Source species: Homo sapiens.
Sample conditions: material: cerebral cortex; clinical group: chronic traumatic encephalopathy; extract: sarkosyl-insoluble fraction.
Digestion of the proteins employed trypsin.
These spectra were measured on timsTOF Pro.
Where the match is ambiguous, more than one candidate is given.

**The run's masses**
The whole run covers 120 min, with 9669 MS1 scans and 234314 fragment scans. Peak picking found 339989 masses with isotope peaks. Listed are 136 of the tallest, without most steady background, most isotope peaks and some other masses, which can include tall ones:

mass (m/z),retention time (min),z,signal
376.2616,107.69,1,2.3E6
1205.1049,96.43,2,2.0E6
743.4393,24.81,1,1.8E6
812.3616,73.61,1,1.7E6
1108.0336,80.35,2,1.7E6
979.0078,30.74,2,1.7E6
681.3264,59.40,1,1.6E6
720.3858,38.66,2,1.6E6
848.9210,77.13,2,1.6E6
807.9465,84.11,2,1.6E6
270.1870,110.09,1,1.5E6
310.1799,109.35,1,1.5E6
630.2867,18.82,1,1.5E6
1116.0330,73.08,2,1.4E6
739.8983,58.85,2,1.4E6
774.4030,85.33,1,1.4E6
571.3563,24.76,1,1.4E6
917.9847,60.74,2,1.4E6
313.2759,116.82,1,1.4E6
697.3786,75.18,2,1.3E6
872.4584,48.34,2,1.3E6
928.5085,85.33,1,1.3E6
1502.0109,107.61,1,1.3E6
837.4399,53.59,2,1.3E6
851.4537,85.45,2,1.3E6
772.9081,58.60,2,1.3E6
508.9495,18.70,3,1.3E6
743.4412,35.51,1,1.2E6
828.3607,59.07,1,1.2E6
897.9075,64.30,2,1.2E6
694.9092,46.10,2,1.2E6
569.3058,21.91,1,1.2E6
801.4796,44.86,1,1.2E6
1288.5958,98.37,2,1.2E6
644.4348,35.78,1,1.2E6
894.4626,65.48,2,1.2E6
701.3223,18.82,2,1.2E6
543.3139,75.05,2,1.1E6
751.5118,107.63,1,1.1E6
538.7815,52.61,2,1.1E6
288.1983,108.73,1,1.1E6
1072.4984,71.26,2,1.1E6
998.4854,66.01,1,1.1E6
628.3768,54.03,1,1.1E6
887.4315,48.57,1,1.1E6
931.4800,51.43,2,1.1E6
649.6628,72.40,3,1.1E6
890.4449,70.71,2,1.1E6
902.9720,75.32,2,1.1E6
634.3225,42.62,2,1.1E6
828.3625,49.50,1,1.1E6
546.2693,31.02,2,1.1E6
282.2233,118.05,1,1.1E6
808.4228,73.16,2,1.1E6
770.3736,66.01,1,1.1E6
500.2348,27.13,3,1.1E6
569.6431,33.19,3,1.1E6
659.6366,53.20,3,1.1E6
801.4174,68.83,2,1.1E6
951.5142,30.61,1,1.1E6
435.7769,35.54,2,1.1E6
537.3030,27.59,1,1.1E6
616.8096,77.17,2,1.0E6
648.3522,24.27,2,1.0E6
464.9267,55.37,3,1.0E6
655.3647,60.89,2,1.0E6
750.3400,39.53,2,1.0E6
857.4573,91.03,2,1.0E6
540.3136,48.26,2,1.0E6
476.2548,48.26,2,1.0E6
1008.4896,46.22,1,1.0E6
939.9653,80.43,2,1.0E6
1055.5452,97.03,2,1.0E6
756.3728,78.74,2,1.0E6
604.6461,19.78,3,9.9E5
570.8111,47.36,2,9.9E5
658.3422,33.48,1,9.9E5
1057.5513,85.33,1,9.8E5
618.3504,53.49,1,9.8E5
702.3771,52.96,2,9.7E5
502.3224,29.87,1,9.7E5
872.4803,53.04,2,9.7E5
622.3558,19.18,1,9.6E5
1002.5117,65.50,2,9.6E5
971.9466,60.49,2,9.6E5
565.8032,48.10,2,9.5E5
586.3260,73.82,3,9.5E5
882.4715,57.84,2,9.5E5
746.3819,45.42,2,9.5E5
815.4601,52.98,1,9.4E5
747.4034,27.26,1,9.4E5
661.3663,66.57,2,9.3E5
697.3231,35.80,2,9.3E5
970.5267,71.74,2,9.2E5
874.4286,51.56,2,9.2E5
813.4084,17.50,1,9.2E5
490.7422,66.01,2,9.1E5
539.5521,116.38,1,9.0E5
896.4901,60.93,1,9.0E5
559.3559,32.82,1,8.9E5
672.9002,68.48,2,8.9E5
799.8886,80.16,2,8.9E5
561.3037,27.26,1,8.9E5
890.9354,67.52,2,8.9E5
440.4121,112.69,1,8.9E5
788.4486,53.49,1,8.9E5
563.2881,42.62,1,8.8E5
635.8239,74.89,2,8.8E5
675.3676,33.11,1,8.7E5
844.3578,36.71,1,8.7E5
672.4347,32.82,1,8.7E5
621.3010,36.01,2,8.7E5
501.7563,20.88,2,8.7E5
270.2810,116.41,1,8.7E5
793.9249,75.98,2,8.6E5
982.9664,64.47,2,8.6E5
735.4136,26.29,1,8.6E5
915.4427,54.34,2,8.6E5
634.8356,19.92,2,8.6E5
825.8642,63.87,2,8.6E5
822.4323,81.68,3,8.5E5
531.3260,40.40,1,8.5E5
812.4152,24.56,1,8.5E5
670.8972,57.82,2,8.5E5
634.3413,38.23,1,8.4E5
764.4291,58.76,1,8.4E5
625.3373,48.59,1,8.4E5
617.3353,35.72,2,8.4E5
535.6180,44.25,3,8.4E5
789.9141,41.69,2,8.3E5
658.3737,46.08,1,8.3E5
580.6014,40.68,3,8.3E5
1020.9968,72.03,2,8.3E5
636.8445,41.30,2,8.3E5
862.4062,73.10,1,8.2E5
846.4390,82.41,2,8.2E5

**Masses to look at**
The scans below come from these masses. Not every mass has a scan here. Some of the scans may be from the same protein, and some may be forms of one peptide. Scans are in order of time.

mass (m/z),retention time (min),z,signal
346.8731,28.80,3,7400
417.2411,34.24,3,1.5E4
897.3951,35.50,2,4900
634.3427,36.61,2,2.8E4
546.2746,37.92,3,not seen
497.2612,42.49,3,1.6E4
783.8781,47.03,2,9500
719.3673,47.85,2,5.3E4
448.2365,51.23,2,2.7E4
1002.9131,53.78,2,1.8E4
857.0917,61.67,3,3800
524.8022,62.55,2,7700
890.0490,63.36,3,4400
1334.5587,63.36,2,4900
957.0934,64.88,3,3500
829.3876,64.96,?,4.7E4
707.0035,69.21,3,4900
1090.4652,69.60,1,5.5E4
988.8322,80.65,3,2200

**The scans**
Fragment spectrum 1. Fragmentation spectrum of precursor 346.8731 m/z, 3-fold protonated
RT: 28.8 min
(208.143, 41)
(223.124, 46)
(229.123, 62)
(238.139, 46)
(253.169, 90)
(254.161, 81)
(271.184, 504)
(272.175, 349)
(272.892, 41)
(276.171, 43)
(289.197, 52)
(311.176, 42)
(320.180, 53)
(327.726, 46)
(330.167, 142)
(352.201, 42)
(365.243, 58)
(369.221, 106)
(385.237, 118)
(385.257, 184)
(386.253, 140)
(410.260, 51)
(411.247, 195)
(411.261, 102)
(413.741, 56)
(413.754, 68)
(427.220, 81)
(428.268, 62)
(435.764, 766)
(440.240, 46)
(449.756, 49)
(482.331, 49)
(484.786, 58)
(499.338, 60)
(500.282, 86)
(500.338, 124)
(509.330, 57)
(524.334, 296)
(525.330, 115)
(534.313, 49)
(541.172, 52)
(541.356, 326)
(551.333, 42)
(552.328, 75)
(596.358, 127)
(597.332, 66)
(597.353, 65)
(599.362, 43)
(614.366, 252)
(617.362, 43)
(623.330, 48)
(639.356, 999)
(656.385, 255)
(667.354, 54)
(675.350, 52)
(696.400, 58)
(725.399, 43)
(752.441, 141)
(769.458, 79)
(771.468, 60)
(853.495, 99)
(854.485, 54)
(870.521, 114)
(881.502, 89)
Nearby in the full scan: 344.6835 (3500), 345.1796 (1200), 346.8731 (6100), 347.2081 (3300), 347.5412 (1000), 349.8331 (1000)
Fragment annotation: 254.161 is y2-H2O; 271.184 is y4²⁺; 272.175 is y2; 320.180 is y5-NH3²⁺; 330.167 is int. TID; 385.237 is y6²⁺; 410.260 is y3-H2O; 411.247 is y3-NH3; 427.220 is int. PTID; 428.268 is y3; 435.764 is y7²⁺; 524.334 is y4-NH3; 541.356 is y4; 639.356 is y5-NH3; 656.385 is y5; 696.400 is int. PTIDIR; 752.441 is y6-NH3; 769.458 is y6; 853.495 is y7-NH3; 870.521 is y7
Sequence: APTIDIRPR
Certainty: 99%

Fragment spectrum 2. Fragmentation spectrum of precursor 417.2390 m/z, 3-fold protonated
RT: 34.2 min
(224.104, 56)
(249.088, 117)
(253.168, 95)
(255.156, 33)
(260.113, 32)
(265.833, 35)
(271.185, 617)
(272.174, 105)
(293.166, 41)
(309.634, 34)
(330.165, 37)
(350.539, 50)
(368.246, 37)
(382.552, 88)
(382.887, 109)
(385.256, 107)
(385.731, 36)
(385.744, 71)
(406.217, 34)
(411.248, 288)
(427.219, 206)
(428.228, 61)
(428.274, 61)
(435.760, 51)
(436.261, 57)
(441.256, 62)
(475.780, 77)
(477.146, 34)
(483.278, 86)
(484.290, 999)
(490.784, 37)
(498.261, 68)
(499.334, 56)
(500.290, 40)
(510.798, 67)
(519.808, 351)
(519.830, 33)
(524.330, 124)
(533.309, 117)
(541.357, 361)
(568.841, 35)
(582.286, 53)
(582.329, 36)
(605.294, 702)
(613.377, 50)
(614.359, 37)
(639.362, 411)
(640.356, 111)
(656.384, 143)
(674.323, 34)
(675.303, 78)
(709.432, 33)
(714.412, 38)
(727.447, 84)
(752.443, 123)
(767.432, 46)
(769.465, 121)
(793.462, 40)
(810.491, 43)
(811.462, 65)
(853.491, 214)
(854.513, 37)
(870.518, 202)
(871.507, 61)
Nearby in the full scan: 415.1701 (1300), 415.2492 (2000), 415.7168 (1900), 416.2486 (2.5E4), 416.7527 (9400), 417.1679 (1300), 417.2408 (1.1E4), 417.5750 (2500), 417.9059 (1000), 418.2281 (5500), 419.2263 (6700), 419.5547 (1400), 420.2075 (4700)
Against scan 1, the neutral mass is about 211.10 Da heavier. Recurring here: that scan's y2, y3, y4, y4²⁺, y5, y6, y7 and y7²⁺.
Fragment annotation: 271.185 is y4²⁺; 272.174 is y2; 330.165 is int. TID; 411.248 is y3-NH3; 427.219 is int. PTID; 428.274 is y3; 435.760 is y7²⁺; 436.261 is y7²⁺ 13C; 475.780 is y8-NH3²⁺; 484.290 is y8²⁺; 510.798 is y9-H2O²⁺; 519.808 is y9²⁺; 524.330 is y4-NH3; 541.357 is y4; 639.362 is y5-NH3; 656.384 is y5; 752.443 is y6-NH3; 769.465 is y6; 853.491 is y7-NH3; 870.518 is y7
Sequence: NPAPTIDIRPR
Certainty: 99%

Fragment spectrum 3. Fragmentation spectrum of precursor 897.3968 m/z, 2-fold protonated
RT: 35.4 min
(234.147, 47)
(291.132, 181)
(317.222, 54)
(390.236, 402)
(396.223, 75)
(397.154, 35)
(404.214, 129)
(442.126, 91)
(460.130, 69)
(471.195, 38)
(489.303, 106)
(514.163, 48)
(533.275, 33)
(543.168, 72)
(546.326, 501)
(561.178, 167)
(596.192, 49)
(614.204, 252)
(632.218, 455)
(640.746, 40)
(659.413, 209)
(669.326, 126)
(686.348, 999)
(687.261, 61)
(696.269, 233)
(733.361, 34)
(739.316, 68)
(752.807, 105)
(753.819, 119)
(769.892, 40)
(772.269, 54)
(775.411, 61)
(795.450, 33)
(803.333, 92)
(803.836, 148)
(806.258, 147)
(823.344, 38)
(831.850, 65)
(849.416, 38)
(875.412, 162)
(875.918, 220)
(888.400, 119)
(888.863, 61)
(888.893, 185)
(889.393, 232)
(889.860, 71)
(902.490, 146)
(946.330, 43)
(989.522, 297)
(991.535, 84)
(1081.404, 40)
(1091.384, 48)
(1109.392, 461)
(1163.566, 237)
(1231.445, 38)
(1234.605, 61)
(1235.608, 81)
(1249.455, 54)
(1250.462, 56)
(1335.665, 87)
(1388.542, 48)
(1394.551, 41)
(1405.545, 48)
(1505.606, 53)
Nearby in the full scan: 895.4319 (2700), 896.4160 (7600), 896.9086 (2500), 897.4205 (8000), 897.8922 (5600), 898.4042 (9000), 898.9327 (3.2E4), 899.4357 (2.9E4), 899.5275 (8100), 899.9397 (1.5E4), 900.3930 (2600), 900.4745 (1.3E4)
Fragment annotation: 234.147 is y2; 390.236 is y4; 442.126 is b5-NH3; 489.303 is y5; 543.168 is b6-NH3; 546.326 is y6; 614.204 is b7-NH3; 659.413 is y7; 888.400 is precursor-H2O²⁺; 888.893 is precursor-NH3²⁺; 889.393 is precursor-NH3²⁺ 13C; 902.490 is y9; 989.522 is y10; 1163.566 is y11; 1231.445 is b12-NH3; 1234.605 is y12; 1235.608 is y12 13C; 1335.665 is y13
Sequence: GDNGDTAC(+71.04)SNEIGVGVSK
Certainty: 99%

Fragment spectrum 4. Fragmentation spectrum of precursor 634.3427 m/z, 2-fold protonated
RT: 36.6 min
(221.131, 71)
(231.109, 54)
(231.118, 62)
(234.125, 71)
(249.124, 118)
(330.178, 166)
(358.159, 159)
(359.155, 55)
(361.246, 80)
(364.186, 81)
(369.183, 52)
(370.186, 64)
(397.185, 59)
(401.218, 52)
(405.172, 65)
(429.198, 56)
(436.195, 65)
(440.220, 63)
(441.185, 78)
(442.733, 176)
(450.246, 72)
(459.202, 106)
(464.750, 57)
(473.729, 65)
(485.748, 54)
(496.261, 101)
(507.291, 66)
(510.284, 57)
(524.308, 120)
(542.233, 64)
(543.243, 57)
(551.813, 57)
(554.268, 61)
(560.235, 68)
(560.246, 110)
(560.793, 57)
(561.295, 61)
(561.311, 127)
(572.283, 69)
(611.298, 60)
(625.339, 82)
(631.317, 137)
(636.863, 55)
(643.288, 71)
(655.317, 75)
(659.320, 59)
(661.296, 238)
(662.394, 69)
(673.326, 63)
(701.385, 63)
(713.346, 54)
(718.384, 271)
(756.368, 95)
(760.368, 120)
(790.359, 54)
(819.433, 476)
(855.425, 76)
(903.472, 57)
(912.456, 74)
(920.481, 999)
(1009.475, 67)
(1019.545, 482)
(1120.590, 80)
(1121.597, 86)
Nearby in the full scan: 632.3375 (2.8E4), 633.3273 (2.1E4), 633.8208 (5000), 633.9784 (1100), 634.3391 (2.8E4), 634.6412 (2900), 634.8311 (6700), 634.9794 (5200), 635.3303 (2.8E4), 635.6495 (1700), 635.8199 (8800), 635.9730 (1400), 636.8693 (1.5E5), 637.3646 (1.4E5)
Fragment annotation: 221.131 is a2; 231.109 is b2-H2O; 249.124 is b2; 330.178 is b3-H2O; 361.246 is y3; 397.185 is int. TTGH; 401.218 is y7-H2O²⁺; 507.291 is y4-NH3; 510.284 is y9²⁺; 524.308 is y4; 560.793 is y10²⁺; 561.295 is b10²⁺; 625.339 is precursor-H2O²⁺; 718.384 is y6; 819.433 is y7; 903.472 is y8-NH3; 920.481 is y8; 1019.545 is y9; 1120.590 is y10; 1121.597 is y10 13C
Sequence: FTVTTGHYTIK
Certainty: 99%

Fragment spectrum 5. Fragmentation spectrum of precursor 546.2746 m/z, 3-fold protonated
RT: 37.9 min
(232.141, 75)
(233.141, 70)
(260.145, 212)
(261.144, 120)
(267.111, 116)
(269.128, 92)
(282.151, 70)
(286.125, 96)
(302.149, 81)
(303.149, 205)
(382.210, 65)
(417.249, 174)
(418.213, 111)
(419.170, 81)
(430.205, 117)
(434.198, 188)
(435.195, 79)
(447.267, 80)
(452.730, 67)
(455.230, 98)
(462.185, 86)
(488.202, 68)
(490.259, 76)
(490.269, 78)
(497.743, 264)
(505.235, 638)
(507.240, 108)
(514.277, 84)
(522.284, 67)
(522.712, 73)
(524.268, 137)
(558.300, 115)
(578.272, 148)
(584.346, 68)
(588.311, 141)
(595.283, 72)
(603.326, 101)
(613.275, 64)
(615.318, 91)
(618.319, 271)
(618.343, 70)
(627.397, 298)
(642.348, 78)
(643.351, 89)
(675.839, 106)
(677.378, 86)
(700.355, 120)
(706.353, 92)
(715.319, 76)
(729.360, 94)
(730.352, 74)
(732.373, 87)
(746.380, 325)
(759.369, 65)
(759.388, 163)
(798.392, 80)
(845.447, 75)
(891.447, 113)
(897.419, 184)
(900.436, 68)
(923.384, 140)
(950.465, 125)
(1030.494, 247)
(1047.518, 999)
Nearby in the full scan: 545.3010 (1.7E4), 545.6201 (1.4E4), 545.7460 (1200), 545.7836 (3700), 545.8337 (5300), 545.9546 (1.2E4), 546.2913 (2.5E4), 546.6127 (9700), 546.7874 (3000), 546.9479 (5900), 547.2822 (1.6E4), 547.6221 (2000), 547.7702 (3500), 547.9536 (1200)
Fragment annotation: 232.141 is y2; 260.145 is a2; 302.149 is int. PGF; 303.149 is int. C(+71.04)K; 430.205 is int. PGFQ; 434.198 is y4; 462.185 is b3; 488.202 is y5-NH3; 505.235 is y5; 524.268 is y10²⁺; 588.311 is y11²⁺; 618.319 is y6; 729.360 is y7-NH3; 746.380 is y7; 950.465 is y9; 1030.494 is y10-NH3; 1047.518 is y10
Sequence: C(+71.04)IC(+71.04)KPGFQLASDGR
Certainty: 99%

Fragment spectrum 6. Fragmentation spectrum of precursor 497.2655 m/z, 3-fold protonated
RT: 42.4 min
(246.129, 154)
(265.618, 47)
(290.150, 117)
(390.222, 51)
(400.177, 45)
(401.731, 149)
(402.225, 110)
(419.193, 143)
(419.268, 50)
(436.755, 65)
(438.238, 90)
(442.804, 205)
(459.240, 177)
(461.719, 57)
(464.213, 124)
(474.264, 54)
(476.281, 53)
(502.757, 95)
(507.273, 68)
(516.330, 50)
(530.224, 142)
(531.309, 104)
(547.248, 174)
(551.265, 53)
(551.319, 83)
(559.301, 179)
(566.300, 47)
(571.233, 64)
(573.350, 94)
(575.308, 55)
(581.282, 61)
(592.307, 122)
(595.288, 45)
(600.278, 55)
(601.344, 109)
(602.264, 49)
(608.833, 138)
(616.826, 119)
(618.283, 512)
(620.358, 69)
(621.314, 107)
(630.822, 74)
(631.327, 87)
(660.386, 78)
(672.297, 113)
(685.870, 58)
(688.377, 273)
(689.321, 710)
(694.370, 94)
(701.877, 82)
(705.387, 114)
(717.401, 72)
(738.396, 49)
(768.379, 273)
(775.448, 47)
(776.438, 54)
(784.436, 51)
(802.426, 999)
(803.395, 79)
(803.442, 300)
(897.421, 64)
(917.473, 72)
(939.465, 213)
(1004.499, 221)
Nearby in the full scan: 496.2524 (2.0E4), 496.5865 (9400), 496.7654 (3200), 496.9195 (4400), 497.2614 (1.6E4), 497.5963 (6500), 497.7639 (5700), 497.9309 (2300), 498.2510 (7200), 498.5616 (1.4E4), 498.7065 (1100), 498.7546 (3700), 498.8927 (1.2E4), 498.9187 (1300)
Fragment annotation: 246.129 is a2; 401.731 is y7²⁺; 459.240 is y8²⁺; 464.213 is y4; 502.757 is y9²⁺; 559.301 is y10²⁺; 592.307 is y5; 608.833 is y11²⁺; 705.387 is y6; 784.436 is y7-H2O; 917.473 is y8; 1004.499 is y9
Sequence: C(+71.04)VVLSDPLKDSSR
Certainty: 99%

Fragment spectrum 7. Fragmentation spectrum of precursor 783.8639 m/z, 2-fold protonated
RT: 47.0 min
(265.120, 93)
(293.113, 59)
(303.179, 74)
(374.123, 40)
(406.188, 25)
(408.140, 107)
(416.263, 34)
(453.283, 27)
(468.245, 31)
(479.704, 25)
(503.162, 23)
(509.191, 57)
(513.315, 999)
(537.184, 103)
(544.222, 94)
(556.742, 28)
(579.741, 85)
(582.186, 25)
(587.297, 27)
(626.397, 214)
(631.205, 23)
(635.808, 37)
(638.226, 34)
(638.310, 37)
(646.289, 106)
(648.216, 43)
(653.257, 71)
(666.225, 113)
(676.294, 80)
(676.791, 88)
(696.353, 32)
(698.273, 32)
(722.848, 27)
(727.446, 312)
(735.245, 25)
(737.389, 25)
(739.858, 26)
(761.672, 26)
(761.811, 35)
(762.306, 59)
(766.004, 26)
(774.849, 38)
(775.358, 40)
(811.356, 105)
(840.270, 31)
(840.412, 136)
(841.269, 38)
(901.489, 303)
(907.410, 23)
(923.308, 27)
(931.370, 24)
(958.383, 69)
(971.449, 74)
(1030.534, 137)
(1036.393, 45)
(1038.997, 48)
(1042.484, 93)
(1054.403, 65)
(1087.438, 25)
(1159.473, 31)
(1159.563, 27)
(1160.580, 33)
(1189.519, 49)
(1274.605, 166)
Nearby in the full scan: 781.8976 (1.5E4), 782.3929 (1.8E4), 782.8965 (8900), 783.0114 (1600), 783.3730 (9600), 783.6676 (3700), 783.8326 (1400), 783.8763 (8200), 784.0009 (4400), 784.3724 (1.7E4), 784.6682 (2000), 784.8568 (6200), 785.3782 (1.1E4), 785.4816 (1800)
Fragment annotation: 265.120 is a2; 293.113 is b2; 303.179 is y3; 408.140 is b3; 416.263 is y4; 503.162 is int. EDEE; 509.191 is a4; 513.315 is y5; 537.184 is b4; 626.397 is y6; 638.226 is a5; 648.216 is b5-H2O; 666.225 is b5; 727.446 is y7; 774.849 is precursor-H2O²⁺; 840.270 is b6; 901.489 is y8; 923.308 is b7-H2O; 1030.534 is y9; 1036.393 is b8-H2O; 1054.403 is b8; 1274.605 is y11
Sequence: YEDEEC(+71.04)TLPIAGR
Certainty: 99%

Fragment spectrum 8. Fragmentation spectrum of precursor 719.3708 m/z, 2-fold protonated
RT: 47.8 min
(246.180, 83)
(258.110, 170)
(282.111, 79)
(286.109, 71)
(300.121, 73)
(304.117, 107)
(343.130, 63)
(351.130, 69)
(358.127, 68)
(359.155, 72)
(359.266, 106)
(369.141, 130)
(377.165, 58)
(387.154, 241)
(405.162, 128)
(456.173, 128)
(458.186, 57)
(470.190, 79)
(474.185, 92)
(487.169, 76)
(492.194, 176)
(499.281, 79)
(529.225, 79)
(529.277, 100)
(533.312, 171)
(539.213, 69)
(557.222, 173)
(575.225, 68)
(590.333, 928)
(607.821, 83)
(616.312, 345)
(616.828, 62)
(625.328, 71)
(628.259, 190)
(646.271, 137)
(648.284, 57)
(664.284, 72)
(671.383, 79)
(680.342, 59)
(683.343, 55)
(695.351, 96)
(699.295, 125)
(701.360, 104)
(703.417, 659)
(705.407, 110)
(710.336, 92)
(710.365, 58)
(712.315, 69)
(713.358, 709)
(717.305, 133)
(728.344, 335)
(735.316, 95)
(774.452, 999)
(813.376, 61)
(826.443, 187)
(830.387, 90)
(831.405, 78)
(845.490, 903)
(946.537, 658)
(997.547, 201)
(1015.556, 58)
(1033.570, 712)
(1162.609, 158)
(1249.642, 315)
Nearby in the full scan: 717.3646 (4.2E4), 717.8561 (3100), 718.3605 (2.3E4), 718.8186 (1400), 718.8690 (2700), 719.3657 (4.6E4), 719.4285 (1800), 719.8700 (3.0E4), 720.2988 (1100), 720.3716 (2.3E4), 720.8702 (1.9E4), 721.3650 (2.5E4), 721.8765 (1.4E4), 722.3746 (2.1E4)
Fragment annotation: 246.180 is y2; 258.110 is b3-H2O; 359.266 is y3; 377.165 is a4; 387.154 is b4-H2O; 405.162 is b4; 474.185 is b5-H2O; 492.194 is b5; 533.312 is y4; 575.225 is b6-H2O; 590.333 is y5; 625.328 is y12²⁺; 646.271 is b7-H2O; 664.284 is b7; 703.417 is y6; 710.365 is precursor-H2O²⁺; 717.305 is b8-H2O; 735.316 is b8; 774.452 is y7; 830.387 is b9-H2O; 845.490 is y8; 946.537 is y9; 1015.556 is y10-H2O; 1033.570 is y10; 1162.609 is y11; 1249.642 is y12
Sequence: STSESTAALGC(+71.04)LVK
Certainty: 99%

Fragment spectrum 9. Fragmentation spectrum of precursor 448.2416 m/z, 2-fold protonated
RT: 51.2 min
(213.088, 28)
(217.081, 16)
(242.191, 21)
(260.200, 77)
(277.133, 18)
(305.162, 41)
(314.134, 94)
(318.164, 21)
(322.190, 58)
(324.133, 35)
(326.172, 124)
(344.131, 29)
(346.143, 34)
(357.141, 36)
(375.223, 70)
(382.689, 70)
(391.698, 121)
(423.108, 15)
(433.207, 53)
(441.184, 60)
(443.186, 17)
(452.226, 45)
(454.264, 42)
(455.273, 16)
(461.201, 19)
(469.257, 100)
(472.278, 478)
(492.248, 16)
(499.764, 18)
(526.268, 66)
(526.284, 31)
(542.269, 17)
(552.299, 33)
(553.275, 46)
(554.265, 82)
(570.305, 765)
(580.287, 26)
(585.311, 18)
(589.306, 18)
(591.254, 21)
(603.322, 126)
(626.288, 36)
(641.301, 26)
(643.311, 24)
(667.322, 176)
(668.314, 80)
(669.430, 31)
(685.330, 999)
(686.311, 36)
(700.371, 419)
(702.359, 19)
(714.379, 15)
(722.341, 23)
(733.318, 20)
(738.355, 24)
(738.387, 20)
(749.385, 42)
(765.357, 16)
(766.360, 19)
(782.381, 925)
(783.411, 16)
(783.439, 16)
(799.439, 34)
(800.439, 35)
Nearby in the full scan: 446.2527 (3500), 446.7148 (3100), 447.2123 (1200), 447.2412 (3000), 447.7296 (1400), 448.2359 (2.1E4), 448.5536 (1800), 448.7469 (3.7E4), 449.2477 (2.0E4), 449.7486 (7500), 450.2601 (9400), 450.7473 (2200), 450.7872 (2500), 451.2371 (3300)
Fragment annotation: 213.088 is int. PD; 217.081 is int. DT; 305.162 is y2-NH3; 314.134 is int. PDT; 322.190 is y2; 326.172 is b3; 382.689 is y6-H2O²⁺; 391.698 is y6²⁺; 452.226 is y3-NH3; 461.201 is int. PDTF; 469.257 is y3; 552.299 is y4-H2O; 553.275 is y4-NH3; 570.305 is y4; 667.322 is y5-H2O; 668.314 is y5-NH3; 685.330 is y5; 765.357 is y6-NH3; 782.381 is y6
Sequence: IPDTFFR
Certainty: 99%

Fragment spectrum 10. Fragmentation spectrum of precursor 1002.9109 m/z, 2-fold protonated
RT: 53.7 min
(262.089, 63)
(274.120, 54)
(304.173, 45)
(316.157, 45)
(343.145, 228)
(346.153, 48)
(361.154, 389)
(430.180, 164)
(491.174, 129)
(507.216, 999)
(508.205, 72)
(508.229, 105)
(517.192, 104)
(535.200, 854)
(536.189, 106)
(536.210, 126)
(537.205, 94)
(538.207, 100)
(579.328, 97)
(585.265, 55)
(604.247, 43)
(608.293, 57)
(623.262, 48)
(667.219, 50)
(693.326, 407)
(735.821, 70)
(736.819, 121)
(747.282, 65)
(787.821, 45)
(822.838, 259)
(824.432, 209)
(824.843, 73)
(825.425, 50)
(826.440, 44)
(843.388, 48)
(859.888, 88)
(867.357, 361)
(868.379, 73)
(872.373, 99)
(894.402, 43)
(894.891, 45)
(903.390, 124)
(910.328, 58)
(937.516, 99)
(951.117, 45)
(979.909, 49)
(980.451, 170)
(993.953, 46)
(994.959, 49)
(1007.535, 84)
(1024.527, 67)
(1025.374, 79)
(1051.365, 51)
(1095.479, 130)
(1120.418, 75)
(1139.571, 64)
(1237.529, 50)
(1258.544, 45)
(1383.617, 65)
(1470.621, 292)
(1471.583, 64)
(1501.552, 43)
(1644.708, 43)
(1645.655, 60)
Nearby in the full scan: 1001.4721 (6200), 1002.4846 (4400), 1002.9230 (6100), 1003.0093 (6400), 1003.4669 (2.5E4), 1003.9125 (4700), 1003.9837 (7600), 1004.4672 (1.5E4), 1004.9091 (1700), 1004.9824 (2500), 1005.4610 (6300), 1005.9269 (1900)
Fragment annotation: 262.089 is b2; 274.120 is int. VC(+71.04); 343.145 is b3-H2O; 361.154 is b3; 491.174 is int. PDYD; 507.216 is y4; 517.192 is b4-H2O; 535.200 is b4; 693.326 is y6; 735.821 is y12²⁺; 747.282 is b6; 822.838 is y13²⁺; 867.357 is y7; 872.373 is y14²⁺; 910.328 is b7; 980.451 is y8; 1025.374 is b8; 1095.479 is y9; 1258.544 is y10; 1470.621 is y12
Sequence: C(+71.04)SVC(+71.04)PDYDLC(+71.04)SVC(+71.04)EGK
Certainty: 99%

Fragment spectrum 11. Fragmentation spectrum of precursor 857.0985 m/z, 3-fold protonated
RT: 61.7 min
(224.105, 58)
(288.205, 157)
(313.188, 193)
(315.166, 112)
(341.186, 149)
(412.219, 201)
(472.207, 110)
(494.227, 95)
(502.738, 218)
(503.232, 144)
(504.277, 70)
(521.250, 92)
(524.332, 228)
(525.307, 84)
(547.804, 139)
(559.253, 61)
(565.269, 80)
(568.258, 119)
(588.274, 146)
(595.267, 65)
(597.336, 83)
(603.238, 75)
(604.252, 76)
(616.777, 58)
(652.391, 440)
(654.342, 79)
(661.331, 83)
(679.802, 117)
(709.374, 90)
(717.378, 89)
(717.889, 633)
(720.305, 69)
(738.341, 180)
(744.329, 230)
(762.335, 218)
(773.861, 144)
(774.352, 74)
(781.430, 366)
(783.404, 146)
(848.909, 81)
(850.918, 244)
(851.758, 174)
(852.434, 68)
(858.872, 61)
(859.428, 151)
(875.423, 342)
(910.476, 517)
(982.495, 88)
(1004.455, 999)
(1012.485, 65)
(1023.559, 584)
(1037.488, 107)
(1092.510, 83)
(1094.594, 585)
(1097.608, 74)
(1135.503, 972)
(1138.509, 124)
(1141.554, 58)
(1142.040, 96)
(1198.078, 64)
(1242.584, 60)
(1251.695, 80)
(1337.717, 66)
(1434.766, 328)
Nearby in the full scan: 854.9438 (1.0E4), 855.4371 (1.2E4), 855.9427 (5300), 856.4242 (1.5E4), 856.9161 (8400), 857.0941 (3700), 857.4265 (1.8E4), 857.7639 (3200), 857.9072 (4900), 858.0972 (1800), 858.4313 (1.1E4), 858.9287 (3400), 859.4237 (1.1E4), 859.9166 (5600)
Fragment annotation: 288.205 is y2; 315.166 is int. SGVA; 412.219 is int. PSGVA; 494.227 is b9-NH3²⁺; 502.738 is b9²⁺; 524.332 is y4; 525.307 is int. PSGVAL; 547.804 is y10²⁺; 559.253 is b10-H2O²⁺; 568.258 is b10²⁺; 588.274 is b5; 597.336 is y11²⁺; 616.777 is b11²⁺; 652.391 is y6; 679.802 is b13-H2O²⁺; 709.374 is y14-NH3²⁺; 717.889 is y14²⁺; 738.341 is b14²⁺; 744.329 is b7-H2O; 762.335 is b7; 773.861 is b15²⁺; 781.430 is y7; 783.404 is y15²⁺; 875.423 is b8; 910.476 is y8; 982.495 is y19-H2O²⁺; 1004.455 is b9; 1023.559 is y9; 1094.594 is y10; 1135.503 is b10; 1141.554 is b22²⁺; 1198.078 is b23²⁺; 1337.717 is y13; 1434.766 is y14
Sequence: RQESSSSLEMPSGVALEEGAHVLR
Certainty: 99%

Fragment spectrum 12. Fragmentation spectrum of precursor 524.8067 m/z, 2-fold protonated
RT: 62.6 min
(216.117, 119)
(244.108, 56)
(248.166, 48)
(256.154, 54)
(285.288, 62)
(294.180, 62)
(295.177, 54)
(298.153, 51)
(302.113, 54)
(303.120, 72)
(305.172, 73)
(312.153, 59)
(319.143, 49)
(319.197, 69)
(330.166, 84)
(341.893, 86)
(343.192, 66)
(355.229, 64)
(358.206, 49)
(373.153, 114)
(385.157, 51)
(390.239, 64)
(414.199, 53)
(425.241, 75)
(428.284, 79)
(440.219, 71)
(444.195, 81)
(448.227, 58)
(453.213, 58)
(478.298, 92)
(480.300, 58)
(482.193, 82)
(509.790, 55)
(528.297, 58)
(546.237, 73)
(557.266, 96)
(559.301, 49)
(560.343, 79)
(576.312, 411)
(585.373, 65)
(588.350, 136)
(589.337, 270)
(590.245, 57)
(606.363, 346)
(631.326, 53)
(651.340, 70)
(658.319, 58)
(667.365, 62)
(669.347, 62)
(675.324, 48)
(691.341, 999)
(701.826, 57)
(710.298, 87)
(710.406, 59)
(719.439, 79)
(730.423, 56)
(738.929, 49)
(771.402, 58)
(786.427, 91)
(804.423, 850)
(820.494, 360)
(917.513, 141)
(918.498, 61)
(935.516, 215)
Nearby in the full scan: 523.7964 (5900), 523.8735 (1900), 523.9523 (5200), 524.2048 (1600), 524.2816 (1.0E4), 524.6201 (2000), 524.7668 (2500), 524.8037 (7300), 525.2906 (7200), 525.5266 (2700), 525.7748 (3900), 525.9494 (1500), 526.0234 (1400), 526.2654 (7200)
Fragment annotation: 294.180 is y2; 312.153 is b3-H2O; 330.166 is b3; 355.229 is int. IQL; 425.241 is b4-H2O; 478.298 is y4; 589.337 is y5-NH3; 606.363 is y5; 667.365 is b6-NH3; 719.439 is y6; 820.494 is y7; 917.513 is y8-H2O; 918.498 is y8-NH3; 935.516 is y8
Sequence: LDTIQLAFK
Certainty: 99%

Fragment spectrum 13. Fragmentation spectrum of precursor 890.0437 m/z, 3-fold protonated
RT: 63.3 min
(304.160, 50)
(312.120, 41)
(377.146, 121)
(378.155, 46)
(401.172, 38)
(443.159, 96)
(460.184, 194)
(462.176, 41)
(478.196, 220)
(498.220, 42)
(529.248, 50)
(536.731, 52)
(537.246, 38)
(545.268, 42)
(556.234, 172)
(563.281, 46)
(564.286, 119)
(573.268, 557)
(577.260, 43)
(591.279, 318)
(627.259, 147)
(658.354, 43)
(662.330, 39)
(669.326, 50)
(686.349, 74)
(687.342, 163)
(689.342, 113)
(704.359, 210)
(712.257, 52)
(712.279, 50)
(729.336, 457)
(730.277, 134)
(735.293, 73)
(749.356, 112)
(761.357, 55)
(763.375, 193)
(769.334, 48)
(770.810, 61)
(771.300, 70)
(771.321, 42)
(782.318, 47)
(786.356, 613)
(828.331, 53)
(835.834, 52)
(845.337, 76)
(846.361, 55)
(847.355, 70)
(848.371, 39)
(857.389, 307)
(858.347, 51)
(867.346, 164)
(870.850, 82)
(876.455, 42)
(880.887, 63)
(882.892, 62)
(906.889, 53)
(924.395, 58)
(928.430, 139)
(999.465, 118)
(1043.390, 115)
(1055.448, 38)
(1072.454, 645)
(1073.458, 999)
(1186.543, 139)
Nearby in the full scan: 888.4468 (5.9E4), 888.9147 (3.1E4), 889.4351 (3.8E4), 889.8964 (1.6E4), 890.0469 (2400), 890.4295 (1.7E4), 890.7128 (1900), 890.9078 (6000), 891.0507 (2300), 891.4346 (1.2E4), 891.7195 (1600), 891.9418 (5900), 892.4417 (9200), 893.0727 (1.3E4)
Fragment annotation: 304.160 is y2; 498.220 is int. PEAEA; 556.234 is b4; 591.279 is y12-H2O²⁺; 627.259 is int. PEAEAE; 712.257 is b5-H2O; 729.336 is y6; 730.277 is b5; 769.334 is y7-NH3; 786.356 is y7; 857.389 is y8; 928.430 is y9; 999.465 is y10; 1043.390 is b8
Sequence: FSFC(+71.04)C(+71.04)SPEPEAEAEAAAGPGPC(+71.04)ER
Certainty: 90%

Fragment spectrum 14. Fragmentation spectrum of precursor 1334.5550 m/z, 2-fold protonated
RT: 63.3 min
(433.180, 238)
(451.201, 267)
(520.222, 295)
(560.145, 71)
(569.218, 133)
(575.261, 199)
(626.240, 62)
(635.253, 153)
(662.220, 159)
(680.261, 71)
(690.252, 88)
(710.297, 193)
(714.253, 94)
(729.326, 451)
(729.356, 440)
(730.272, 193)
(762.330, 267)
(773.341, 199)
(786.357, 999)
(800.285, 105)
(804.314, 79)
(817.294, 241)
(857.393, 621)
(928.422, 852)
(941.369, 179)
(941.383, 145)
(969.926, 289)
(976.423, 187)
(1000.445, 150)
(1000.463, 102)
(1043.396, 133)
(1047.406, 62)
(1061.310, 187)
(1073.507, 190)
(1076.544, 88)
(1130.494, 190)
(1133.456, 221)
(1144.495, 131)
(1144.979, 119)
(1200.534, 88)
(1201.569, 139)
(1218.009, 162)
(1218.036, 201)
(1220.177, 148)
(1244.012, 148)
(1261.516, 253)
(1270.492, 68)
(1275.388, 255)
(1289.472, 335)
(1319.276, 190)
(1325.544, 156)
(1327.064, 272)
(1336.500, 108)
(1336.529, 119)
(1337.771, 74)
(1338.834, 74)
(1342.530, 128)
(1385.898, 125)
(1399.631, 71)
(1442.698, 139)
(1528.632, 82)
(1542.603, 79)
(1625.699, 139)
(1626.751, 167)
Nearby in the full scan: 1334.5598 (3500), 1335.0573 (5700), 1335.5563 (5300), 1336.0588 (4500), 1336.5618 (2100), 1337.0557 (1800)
The same neutral mass as scan 13, in a different charge state and at about the same time. Shared peaks include scan 13's b5, b8, y6, y7, y8 and y9.
Fragment annotation: 575.261 is y4; 729.326 is y6; 730.272 is b5; 786.357 is y7; 817.294 is b6; 857.393 is y8; 928.422 is y9; 969.926 is y19²⁺; 1043.396 is b8; 1325.544 is precursor-H2O²⁺; 1399.631 is y14; 1625.699 is y16
Sequence: FSFC(+71.04)C(+71.04)SPEPEAEAEAAAGPGPC(+71.04)ER
Certainty: 90%

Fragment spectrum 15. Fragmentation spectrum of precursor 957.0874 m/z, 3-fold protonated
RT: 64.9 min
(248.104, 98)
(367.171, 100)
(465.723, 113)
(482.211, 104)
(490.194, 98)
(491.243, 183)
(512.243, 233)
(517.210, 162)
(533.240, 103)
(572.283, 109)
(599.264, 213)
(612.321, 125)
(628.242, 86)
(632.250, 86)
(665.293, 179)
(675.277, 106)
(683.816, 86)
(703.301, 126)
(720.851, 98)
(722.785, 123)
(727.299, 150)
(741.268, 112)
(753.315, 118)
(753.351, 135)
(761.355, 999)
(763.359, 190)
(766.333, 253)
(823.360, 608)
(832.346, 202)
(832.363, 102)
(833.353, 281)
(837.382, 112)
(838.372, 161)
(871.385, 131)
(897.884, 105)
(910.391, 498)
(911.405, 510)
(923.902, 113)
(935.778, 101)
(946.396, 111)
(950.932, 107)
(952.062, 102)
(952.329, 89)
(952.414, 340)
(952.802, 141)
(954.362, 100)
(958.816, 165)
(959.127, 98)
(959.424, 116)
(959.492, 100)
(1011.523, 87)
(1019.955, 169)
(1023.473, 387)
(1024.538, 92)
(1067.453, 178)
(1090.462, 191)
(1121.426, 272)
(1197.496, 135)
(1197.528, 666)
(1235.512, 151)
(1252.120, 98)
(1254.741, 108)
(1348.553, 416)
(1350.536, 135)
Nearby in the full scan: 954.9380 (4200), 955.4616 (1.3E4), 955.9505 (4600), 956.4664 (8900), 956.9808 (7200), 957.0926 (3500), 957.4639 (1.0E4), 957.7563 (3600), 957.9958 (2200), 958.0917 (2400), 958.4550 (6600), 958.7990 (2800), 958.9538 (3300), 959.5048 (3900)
Fragment annotation: 248.104 is a2; 490.194 is b4; 491.243 is y4; 512.243 is y9²⁺; 517.210 is int. VNEC(+71.04); 599.264 is y10²⁺; 612.321 is int. PNIC(+71.04)L; 665.293 is y5; 703.301 is b6; 761.355 is y13²⁺; 766.333 is y6; 823.360 is y7; 832.346 is b7; 832.363 is y21³⁺; 910.391 is y8; 923.902 is y16-NH3²⁺; 1023.473 is y9; 1121.426 is b9; 1197.528 is y10; 1348.553 is b11
Sequence: TC(+71.04)VDVNEC(+71.04)DLNPNIC(+71.04)LSGTC(+71.04)ENTK
Certainty: 99%

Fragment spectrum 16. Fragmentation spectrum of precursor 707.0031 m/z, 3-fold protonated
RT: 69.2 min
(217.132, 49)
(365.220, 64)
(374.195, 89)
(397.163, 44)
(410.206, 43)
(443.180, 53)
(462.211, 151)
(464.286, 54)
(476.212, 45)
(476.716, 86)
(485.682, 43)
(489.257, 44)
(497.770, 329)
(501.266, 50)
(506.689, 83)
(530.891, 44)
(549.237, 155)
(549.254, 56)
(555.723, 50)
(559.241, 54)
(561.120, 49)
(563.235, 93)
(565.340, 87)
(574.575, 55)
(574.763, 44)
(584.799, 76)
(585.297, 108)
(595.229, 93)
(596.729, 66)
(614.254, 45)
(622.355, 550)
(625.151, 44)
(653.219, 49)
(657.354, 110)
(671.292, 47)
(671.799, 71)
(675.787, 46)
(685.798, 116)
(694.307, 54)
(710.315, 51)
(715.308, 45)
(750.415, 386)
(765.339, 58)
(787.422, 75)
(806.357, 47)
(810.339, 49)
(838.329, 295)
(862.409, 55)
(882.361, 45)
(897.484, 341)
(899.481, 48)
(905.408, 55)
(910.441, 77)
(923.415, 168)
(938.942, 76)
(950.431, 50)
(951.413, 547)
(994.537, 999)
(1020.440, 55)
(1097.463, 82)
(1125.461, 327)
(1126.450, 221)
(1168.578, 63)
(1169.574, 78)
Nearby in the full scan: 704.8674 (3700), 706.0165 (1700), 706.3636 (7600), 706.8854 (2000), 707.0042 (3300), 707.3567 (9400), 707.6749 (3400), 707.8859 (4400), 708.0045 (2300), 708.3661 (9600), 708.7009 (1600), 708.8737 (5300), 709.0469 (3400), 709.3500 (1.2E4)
Fragment annotation: 365.220 is y3; 464.286 is y4; 476.212 is b8²⁺; 489.257 is y9-NH3²⁺; 497.770 is y9²⁺; 563.235 is b9²⁺; 565.340 is y5; 584.799 is y10²⁺; 585.297 is y10²⁺ 13C; 622.355 is y6; 750.415 is y7; 810.339 is a7; 838.329 is b7; 897.484 is y8; 923.415 is a8; 951.413 is b8; 994.537 is y9; 1097.463 is a9; 1125.461 is b9; 1168.578 is y10; 1169.574 is y10 13C
Sequence: GWGPHC(+71.04)EIC(+71.04)PFQGTVAFK
Certainty: 99%

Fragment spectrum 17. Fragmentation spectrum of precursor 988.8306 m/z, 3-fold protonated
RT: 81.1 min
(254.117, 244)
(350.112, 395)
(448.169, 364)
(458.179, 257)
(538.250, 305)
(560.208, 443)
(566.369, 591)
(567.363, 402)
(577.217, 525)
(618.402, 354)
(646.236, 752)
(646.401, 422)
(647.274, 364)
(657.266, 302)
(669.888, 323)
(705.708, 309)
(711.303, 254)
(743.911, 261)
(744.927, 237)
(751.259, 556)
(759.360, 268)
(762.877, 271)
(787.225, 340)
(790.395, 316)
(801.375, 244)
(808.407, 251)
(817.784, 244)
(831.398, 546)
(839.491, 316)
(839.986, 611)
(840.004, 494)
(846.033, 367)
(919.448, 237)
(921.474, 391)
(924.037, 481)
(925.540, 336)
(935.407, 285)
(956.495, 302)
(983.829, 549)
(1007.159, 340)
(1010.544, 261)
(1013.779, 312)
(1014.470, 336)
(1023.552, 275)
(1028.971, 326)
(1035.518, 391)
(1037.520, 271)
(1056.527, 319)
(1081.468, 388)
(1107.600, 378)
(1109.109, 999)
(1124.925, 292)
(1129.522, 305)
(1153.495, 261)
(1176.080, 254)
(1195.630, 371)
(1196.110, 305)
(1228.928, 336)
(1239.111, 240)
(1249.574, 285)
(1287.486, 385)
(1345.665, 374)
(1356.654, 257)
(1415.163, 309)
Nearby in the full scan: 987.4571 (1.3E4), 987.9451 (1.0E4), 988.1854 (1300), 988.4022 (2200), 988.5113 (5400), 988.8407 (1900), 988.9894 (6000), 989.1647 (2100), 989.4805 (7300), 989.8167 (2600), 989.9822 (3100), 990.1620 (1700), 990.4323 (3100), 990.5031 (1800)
Fragment annotation: 448.169 is b3; 566.369 is y5; 577.217 is b4; 751.259 is b5; 839.491 is y16²⁺; 839.986 is y16²⁺ 13C; 1010.544 is y19²⁺; 1107.600 is y21²⁺; 1287.486 is b10
Sequence: C(+71.04)C(+71.04)VEC(+71.04)PPC(+71.04)PAPPVAGPSVFLFPPKPK
Certainty: 60%
Competing matches: other (prob. 40%)

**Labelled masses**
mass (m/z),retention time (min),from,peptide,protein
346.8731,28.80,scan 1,APTIDIRPR,GABRG2
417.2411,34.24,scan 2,NPAPTIDIRPR,a variant or close relative of GABRG2
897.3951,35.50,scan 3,GDNGDTAC(+71.04)SNEIGVGVSK,FBN1
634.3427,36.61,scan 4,FTVTTGHYTIK,TRAPPC10
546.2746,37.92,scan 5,C(+71.04)IC(+71.04)KPGFQLASDGR,FBN1
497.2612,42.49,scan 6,C(+71.04)VVLSDPLKDSSR,TRAPPC10
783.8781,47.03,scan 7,YEDEEC(+71.04)TLPIAGR,FBN1
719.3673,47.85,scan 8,STSESTAALGC(+71.04)LVK,IGHG2 (or a close relative)
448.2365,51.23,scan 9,IPDTFFR,GABRG2 (or a close relative)
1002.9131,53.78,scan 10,C(+71.04)SVC(+71.04)PDYDLC(+71.04)SVC(+71.04)EGK,SQSTM1
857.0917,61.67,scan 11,RQESSSSLEMPSGVALEEGAHVLR,TRAPPC10
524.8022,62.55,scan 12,LDTIQLAFK,LPCAT1
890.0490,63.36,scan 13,FSFC(+71.04)C(+71.04)SPEPEAEAEAAAGPGPC(+71.04)ER,SQSTM1
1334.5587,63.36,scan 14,FSFC(+71.04)C(+71.04)SPEPEAEAEAAAGPGPC(+71.04)ER,SQSTM1
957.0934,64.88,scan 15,TC(+71.04)VDVNEC(+71.04)DLNPNIC(+71.04)LSGTC(+71.04)ENTK,FBN1
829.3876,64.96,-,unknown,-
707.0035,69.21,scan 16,GWGPHC(+71.04)EIC(+71.04)PFQGTVAFK,FBN1
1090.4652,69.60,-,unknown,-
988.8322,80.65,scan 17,C(+71.04)C(+71.04)VEC(+71.04)PPC(+71.04)PAPPVAGPSVFLFPPKPK (uncertain),"IGHG2, if the peptide is right"

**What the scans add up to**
- Scans 1, 2 and 9: 3 peptides of Gamma-aminobutyric acid receptor subunit gamma-2 (GABRG2, P18507) or of its close relatives.
- Scans 3, 5, 7, 15 and 16: 5 peptides of Fibrillin-1 (FBN1, P35555). These scans cover residues 596-609, 962-974, 1277-1300, 1542-1559 and 2370-2387 of its 2871 residues.
- Scans 4, 6 and 11: 3 peptides of Trafficking protein particle complex subunit 10 (TRAPPC10, P48553). These scans cover residues 162-174, 705-728 and 806-816 of its 1259 residues.
- Scans 10, 13 and 14: 2 peptides of Sequestosome-1 (SQSTM1, Q13501). These scans cover residues 23-46 and 142-157 of its 440 residues.